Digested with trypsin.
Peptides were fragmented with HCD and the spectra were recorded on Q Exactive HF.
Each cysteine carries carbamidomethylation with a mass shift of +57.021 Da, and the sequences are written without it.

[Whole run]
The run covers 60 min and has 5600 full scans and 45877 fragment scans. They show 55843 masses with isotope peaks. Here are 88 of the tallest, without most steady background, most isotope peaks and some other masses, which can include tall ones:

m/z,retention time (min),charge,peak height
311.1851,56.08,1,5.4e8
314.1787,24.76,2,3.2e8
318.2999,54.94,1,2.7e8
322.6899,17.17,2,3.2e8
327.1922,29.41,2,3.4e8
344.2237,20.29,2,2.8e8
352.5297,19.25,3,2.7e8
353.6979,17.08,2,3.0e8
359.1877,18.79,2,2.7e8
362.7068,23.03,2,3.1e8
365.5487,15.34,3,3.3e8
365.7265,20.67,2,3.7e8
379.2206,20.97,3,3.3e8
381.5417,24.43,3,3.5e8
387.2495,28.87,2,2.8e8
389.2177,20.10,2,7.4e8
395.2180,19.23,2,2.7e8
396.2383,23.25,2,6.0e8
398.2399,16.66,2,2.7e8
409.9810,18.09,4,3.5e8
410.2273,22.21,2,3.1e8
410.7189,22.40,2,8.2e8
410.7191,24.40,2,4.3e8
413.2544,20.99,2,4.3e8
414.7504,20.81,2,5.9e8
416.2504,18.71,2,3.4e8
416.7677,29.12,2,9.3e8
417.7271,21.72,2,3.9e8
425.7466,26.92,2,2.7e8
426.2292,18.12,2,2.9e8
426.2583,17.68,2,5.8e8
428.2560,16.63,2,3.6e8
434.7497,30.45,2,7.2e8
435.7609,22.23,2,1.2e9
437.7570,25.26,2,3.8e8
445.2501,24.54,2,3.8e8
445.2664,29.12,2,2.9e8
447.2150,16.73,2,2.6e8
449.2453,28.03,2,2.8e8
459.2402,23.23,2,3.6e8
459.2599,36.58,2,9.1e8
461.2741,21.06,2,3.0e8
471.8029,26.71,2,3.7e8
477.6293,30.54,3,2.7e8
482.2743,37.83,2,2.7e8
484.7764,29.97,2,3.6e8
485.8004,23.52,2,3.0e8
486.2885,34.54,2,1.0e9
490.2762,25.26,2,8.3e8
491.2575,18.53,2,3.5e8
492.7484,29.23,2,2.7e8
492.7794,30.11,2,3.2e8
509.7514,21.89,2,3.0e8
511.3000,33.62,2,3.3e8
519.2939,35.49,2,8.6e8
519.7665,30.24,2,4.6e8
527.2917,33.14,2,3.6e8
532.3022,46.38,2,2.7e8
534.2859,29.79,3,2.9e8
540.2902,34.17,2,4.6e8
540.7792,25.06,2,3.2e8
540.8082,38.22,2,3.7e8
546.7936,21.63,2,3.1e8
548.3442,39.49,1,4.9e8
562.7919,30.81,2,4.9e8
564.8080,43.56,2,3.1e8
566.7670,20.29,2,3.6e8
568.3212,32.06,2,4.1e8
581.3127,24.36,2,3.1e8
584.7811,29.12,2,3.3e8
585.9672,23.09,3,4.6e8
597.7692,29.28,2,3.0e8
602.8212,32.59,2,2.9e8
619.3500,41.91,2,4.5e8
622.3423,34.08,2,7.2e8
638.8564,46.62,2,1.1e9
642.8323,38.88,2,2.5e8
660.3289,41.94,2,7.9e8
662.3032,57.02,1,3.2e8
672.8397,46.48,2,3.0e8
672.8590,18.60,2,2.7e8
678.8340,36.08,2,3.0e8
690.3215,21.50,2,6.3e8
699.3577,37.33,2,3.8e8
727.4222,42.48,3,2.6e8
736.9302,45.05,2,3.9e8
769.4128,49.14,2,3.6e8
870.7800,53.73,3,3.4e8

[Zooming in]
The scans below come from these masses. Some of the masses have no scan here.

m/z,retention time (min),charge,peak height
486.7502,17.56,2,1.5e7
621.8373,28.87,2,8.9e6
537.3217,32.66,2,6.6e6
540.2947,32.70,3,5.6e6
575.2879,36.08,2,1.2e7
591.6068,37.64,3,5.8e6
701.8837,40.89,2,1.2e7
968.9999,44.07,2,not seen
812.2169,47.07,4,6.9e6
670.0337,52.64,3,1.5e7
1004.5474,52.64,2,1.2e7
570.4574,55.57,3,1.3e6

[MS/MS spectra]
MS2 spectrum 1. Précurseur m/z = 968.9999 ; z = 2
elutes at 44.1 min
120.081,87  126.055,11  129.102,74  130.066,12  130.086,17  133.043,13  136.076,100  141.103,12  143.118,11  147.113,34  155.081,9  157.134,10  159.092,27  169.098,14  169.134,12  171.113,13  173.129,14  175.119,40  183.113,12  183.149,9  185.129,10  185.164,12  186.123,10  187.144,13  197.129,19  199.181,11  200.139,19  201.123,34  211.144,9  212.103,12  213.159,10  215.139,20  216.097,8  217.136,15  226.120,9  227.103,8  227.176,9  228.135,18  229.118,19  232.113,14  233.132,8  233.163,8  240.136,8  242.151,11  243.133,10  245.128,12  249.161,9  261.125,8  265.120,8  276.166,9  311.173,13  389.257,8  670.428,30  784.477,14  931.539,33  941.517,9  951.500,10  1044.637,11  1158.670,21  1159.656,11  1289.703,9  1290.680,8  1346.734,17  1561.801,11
Possible identities:
#1 EVFGGTGMNIFNPALITR - confident
Peak annotations: Imm-F 120.081, y(1) 175.119, a(2) 201.123, internal GGT 216.097, b(2) 229.118, y(2) 276.166, y(3) 389.257, y(6) 670.428, y(7) 784.477, y(8) 931.539, y(9) 1044.637, y(10) 1158.670, y(11) 1289.703, y(12) 1346.734, y(15) 1561.801

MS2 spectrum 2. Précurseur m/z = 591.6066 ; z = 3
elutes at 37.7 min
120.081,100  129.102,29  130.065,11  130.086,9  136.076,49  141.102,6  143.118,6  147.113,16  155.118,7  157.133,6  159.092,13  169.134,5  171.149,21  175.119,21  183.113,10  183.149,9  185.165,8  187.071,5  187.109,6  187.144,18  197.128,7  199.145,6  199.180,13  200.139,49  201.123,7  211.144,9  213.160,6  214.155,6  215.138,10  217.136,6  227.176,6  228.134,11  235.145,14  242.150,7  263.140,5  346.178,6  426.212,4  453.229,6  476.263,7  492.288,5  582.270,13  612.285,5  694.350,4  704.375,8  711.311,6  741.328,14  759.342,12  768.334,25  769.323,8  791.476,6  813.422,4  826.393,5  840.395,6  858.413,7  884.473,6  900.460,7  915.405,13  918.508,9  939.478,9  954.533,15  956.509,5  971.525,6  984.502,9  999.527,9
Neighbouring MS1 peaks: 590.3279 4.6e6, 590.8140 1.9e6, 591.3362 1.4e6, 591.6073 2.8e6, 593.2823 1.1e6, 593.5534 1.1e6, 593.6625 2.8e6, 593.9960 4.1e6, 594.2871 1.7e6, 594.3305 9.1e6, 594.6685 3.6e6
Possible identities:
#1 ETGRWEVFGEEMFR - confident
Peak annotations: Imm-F 120.081, Imm-W 159.092, y(1) 175.119, b(4)-18 426.212, y(3) 453.229, y(4) 582.270, b(5)-18 612.285, y(5) 711.311, b(6)-18 741.328, b(6) 759.342, y(6) 768.334, b(7)-18 840.395, b(7) 858.413, y(7) 915.405

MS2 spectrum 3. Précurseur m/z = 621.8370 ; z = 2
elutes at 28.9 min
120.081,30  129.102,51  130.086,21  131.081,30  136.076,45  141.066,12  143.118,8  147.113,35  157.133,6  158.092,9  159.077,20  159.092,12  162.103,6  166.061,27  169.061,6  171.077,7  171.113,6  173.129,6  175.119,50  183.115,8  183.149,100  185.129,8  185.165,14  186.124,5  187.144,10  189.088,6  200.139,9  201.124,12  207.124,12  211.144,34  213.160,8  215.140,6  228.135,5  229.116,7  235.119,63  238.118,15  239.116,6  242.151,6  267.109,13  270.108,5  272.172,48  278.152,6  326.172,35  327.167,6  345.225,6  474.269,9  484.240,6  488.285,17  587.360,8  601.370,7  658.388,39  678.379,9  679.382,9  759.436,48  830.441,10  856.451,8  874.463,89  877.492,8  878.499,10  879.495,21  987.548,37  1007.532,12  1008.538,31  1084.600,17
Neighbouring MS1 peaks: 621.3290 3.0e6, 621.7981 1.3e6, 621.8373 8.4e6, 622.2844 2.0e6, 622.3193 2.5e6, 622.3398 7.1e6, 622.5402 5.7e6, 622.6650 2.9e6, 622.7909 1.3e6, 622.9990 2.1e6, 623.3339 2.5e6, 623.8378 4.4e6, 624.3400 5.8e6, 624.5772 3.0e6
Possible identities:
#1 GTPLDTGIALER - confident
Peak annotations: a(2) 131.081, b(2)-18 141.066, y(1)-17 158.092, b(2) 159.077, y(1) 175.119, a(3) 228.135, b(3)-18 238.118, internal GIA 242.151, internal PLD 326.172, b(5) 484.240, y(4) 488.285, y(5) 601.370, y(6) 658.388, y(7) 759.436, y(8)-18 856.451, y(8) 874.463, y(9) 987.548, y(10) 1084.600

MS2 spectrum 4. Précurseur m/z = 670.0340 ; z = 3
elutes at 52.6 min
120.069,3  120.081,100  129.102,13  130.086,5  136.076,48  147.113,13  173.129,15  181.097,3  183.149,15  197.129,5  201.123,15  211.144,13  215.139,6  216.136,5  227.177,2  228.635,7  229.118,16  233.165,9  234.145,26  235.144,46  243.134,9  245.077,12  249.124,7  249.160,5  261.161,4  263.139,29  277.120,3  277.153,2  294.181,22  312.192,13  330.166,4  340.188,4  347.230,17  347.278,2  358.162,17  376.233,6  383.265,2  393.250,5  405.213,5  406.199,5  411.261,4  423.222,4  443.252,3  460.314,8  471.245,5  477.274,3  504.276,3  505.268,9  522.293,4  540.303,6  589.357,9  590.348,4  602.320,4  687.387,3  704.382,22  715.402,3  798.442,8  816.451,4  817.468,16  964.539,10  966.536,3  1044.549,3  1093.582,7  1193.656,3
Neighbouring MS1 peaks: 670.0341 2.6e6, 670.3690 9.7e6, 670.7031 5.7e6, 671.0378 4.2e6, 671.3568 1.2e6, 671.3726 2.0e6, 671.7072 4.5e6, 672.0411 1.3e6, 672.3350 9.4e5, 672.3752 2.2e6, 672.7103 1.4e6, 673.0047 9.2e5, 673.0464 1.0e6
Possible identities:
#1 VYIEPLTVEFLDEILSK - confident
Peak annotations: Imm-F 120.081, y(1)-18 129.102, y(1)-17 130.086, Imm-Y 136.076, y(1) 147.113, internal TV-28 173.129, internal PL-28 183.149, internal LT-18 197.129, internal TV 201.123, internal PL 211.144, internal LT 215.139, y(2)-18 216.136, internal IL 227.177, internal VE 229.118, internal FL-28 233.165, y(2) 234.145, a(2) 235.144, internal IE 243.134, internal DE 245.077, internal EF-28 249.124, internal YI-28 249.160, internal FL 261.161, b(2) 263.139, internal EF 277.120, internal YI 277.153, internal PLT-18 294.181, internal PLT 312.192, internal TVE 330.166, internal IEP 340.188, y(3) 347.230, internal LDE 358.162, internal YIE 406.199, internal PLTV 411.261, internal LTVE 443.252, y(4) 460.314, internal LDEI 471.245, a(4) 477.274, b(4) 505.268, internal PLTVE 540.303, y(5) 589.357, b(5) 602.320, y(6) 704.382, b(6) 715.402, b(7)-18 798.442, b(7) 816.451, y(7) 817.468, y(8) 964.539, y(9) 1093.582

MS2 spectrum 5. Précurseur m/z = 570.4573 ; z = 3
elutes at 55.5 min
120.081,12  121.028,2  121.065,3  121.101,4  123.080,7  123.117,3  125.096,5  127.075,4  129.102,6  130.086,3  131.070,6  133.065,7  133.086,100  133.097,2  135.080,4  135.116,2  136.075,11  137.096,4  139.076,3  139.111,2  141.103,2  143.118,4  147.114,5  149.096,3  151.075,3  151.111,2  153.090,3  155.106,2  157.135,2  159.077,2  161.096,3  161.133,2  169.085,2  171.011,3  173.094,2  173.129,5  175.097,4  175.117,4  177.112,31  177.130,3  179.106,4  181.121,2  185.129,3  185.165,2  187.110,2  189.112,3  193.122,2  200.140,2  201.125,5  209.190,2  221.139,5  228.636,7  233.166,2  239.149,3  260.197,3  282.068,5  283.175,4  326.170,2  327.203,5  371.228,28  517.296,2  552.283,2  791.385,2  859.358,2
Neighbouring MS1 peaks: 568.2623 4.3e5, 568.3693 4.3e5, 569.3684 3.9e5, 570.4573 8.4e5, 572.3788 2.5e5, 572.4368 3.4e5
Possible identities: no confident match

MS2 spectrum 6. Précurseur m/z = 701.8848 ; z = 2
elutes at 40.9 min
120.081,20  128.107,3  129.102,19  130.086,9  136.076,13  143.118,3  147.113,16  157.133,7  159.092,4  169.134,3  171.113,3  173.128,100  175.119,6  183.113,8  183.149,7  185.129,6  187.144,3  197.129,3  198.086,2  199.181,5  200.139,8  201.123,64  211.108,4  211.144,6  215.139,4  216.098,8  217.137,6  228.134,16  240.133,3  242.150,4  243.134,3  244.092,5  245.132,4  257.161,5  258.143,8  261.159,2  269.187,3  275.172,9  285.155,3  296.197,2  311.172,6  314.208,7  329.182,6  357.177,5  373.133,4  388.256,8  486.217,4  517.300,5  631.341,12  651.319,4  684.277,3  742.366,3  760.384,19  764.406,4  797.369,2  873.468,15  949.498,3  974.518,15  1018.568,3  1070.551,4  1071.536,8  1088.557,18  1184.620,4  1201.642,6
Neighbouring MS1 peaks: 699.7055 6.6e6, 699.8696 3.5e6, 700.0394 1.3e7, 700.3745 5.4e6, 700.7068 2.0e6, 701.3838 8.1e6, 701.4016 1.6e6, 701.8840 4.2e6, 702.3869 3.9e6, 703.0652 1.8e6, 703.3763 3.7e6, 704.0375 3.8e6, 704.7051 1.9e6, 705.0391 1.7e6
Possible identities:
#1 SLLNTLENELQK at M+1 - confident
Peak annotations: y(1)-18 129.102, y(1)-17 130.086, y(1) 147.113, a(2) 173.128, b(2)-18 183.113, internal TL-28 187.144, internal TL-18 197.129, internal NT-18 198.086, internal LN-28 200.139, b(2) 201.123, internal TL 215.139, internal NT 216.098, internal LN 228.134, internal LQ 242.150, internal LE 243.134, internal EN 244.092, y(2)-18 257.161, y(2)-17 258.143, y(2) 275.172, b(3)-18 296.197, internal LNT-18 311.172, b(3) 314.208, internal LNT 329.182, internal LEN 357.177, internal ENE 373.133, y(3) 388.256, internal LENE 486.217, y(4) 517.300, y(5) 631.341, y(6)-18 742.366, y(6) 760.384, y(7) 873.468, y(8) 974.518, y(9)-18 1070.551, y(9)-17 1071.536, y(9) 1088.557, y(10)-17 1184.620, y(10) 1201.642

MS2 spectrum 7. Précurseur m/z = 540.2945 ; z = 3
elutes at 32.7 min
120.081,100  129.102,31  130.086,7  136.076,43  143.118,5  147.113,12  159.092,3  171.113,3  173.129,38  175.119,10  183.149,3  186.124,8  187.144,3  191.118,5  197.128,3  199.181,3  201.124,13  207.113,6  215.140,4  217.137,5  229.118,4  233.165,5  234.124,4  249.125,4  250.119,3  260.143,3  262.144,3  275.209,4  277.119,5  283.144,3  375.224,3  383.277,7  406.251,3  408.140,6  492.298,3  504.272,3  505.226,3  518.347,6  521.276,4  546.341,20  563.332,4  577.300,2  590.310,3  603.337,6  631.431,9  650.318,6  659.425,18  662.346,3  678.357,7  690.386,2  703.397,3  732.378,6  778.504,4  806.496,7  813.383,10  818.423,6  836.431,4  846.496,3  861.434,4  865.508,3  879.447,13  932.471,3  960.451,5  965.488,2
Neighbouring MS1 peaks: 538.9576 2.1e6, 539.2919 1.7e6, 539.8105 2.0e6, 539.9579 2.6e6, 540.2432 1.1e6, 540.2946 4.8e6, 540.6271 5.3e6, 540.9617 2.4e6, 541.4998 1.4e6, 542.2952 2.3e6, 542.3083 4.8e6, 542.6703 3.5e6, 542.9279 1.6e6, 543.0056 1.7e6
Possible identities:
#1 RLLYLFYEDMKK - confident
Peak annotations: Imm-F 120.081, y(1)-18 129.102, y(1)-17 130.086, Imm-Y 136.076, y(1) 147.113, internal MK 260.143, y(2) 275.209, b(3) 383.277, y(3) 406.251, internal YED 408.140, a(4) 518.347, y(4) 521.276, b(4) 546.341, a(5) 631.431, y(5) 650.318, b(5) 659.425, a(6) 778.504, b(6) 806.496, y(6) 813.383, y(7) 960.451

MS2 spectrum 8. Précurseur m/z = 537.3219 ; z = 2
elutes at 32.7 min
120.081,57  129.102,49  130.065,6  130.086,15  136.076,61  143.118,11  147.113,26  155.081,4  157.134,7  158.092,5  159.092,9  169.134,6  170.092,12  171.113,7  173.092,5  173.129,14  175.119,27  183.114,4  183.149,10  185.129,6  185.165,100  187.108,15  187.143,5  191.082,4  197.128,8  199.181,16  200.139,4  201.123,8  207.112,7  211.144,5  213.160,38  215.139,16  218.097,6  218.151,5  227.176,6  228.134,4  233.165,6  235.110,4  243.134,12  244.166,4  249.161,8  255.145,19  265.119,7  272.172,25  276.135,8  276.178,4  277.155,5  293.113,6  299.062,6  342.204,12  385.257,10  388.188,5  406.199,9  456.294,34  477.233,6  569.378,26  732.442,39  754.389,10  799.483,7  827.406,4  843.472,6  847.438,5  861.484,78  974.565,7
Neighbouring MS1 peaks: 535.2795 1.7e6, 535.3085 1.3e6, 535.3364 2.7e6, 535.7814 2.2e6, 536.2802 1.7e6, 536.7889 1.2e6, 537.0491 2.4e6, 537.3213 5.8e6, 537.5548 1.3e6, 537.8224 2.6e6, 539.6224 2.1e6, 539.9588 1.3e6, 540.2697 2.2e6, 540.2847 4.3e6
Possible identities:
#1 VIEYLAIPR - confident
Peak annotations: Imm-Y 136.076, internal LA-28 157.134, y(1)-17 158.092, y(1) 175.119, internal IP-28 183.149, internal LA 185.129, a(2) 185.165, internal IP 211.144, b(2) 213.160, internal IE-28 215.139, internal IE 243.134, internal YL-28 249.161, y(2)-17 255.145, internal EY-28 265.119, y(2) 272.172, internal YL 277.155, internal EY 293.113, b(3) 342.204, y(3) 385.257, internal IEY-18 388.188, internal IEY 406.199, y(4) 456.294, internal EYLA 477.233, y(5) 569.378, y(6) 732.442, y(7)-18 843.472, y(7) 861.484, y(8) 974.565

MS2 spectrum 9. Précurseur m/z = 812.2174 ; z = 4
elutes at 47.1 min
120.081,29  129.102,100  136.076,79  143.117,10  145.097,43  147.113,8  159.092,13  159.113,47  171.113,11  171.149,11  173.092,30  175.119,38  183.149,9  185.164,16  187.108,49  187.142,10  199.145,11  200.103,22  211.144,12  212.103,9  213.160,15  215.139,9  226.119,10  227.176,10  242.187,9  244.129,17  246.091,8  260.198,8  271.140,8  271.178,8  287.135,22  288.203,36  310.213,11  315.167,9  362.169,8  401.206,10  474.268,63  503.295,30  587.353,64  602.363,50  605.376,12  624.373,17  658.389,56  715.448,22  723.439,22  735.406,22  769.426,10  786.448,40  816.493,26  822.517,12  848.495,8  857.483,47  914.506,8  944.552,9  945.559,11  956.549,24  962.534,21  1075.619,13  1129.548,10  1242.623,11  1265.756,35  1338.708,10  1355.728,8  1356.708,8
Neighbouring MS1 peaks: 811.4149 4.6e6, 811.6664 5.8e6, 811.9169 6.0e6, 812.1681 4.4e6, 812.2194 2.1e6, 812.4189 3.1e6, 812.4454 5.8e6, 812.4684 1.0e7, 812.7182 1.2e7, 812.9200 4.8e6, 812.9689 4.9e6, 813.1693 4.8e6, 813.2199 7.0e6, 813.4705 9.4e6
Possible identities:
#1 IKEATNAQTGDLLLVVADKPLVVAQALGELR - fairly confident
Peak annotations: y(1) 175.119, b(2) 242.187, internal AQA 271.140, y(2)-17 271.178, y(2) 288.203, internal PLV 310.213, internal ADK 315.167, y(4) 474.268, y(5) 587.353, y(12)-18^2 624.373, y(6) 658.389, y(7)-17 769.426, y(7) 786.448, y(8) 857.483, y(9) 956.549, b(11) 1129.548, b(12) 1242.623, y(12) 1265.756, b(13) 1355.728
Apparently also in the isolation window: TANMLFGKEWDELTKEELYQTLVNTIR/4 at m/z 811.42, with b(2) 173.092, b(3) 287.135, y(4) 503.295, y(5) 602.363, y(6) 715.448, y(7) 816.493, y(8) 944.552

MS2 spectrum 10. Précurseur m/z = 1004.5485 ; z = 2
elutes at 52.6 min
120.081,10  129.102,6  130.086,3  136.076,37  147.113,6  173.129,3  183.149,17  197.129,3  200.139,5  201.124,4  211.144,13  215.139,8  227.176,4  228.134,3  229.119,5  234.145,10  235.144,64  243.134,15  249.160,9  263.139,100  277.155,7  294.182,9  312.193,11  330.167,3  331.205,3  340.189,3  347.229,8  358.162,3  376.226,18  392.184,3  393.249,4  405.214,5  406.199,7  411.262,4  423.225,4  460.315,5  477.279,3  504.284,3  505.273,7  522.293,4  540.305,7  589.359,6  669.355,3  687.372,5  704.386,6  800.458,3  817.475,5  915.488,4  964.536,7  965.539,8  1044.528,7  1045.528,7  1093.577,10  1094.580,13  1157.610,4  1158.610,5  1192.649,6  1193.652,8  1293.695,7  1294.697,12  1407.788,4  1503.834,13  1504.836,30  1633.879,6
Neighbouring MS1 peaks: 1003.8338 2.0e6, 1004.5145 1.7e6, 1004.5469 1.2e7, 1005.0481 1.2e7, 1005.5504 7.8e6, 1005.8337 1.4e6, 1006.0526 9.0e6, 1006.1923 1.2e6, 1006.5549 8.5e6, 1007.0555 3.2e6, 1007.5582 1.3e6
The same neutral mass as scan 4, at another charge and at about the same time. The peaks in common include scan 4's y(2), y(3), y(4), y(5), y(6), y(7), y(8) and y(9).
Possible identities:
#1 VYIEPLTVEFLDEILSK - confident
Peak annotations: Imm-F 120.081, y(1)-18 129.102, y(1)-17 130.086, Imm-Y 136.076, y(1) 147.113, internal TV-28 173.129, internal PL-28 183.149, internal LT-18 197.129, internal TV 201.124, internal PL 211.144, internal LT 215.139, internal IL 227.176, internal VE 229.119, y(2) 234.145, a(2) 235.144, internal IE 243.134, internal YI-28 249.160, b(2) 263.139, internal YI 277.155, internal PLT-18 294.182, internal PLT 312.193, internal TVE 330.167, internal IEP 340.189, y(3) 347.229, internal LDE 358.162, b(3) 376.226, internal YIE 406.199, internal PLTV 411.262, y(4) 460.315, b(4) 505.273, internal PLTVE 540.305, y(5) 589.359, internal PLTVEF 687.372, y(6) 704.386, y(7) 817.475, y(8) 964.536, y(8) 13C 965.539, y(9) 1093.577, y(9) 13C 1094.580, y(10) 1192.649, y(10) 13C 1193.652, y(11) 1293.695, y(13) 1503.834

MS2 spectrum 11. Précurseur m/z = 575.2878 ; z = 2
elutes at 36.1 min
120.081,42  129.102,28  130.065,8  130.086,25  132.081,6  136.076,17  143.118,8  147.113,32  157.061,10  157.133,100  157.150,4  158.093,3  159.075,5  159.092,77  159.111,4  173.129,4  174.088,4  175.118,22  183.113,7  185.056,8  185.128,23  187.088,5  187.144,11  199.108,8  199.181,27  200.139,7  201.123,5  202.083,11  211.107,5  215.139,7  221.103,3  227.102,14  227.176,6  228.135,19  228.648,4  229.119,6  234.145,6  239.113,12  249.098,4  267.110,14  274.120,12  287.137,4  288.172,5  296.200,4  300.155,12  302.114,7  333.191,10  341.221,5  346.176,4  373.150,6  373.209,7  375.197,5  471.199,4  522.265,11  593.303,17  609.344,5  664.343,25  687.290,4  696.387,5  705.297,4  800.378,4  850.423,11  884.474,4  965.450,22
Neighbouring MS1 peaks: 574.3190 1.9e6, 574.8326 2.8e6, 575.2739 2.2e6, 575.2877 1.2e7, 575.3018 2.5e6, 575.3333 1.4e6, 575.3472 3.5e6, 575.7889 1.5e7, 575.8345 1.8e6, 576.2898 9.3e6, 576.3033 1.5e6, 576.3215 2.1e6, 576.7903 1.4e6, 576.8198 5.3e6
Possible identities:
#1 AIDWAAFAER - confident
Peak annotations: Imm-F 120.081, a(2) 157.133, y(1)-17 158.093, Imm-W 159.092, y(1) 175.118, b(2) 185.128, internal ID-28 201.123, internal ID 229.119, internal DW-28 274.120, y(2)-17 287.137, b(3) 300.155, internal DW 302.114, internal DWA 373.150, y(3) 375.197, y(4) 522.265, y(5) 593.303, y(6) 664.343, y(7) 850.423, y(8) 965.450

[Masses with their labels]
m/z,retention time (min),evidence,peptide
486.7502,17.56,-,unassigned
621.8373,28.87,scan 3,GTPLDTGIALER
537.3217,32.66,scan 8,VIEYLAIPR
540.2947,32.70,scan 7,RLLYLFYEDMKK
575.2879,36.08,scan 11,AIDWAAFAER
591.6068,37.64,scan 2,ETGRWEVFGEEMFR
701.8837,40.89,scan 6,SLLNTLENELQK at M+1
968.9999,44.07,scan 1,EVFGGTGMNIFNPALITR
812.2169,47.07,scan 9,IKEATNAQTGDLLLVVADKPLVVAQALGELR
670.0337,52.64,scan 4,VYIEPLTVEFLDEILSK
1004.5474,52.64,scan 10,VYIEPLTVEFLDEILSK
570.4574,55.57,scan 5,unassigned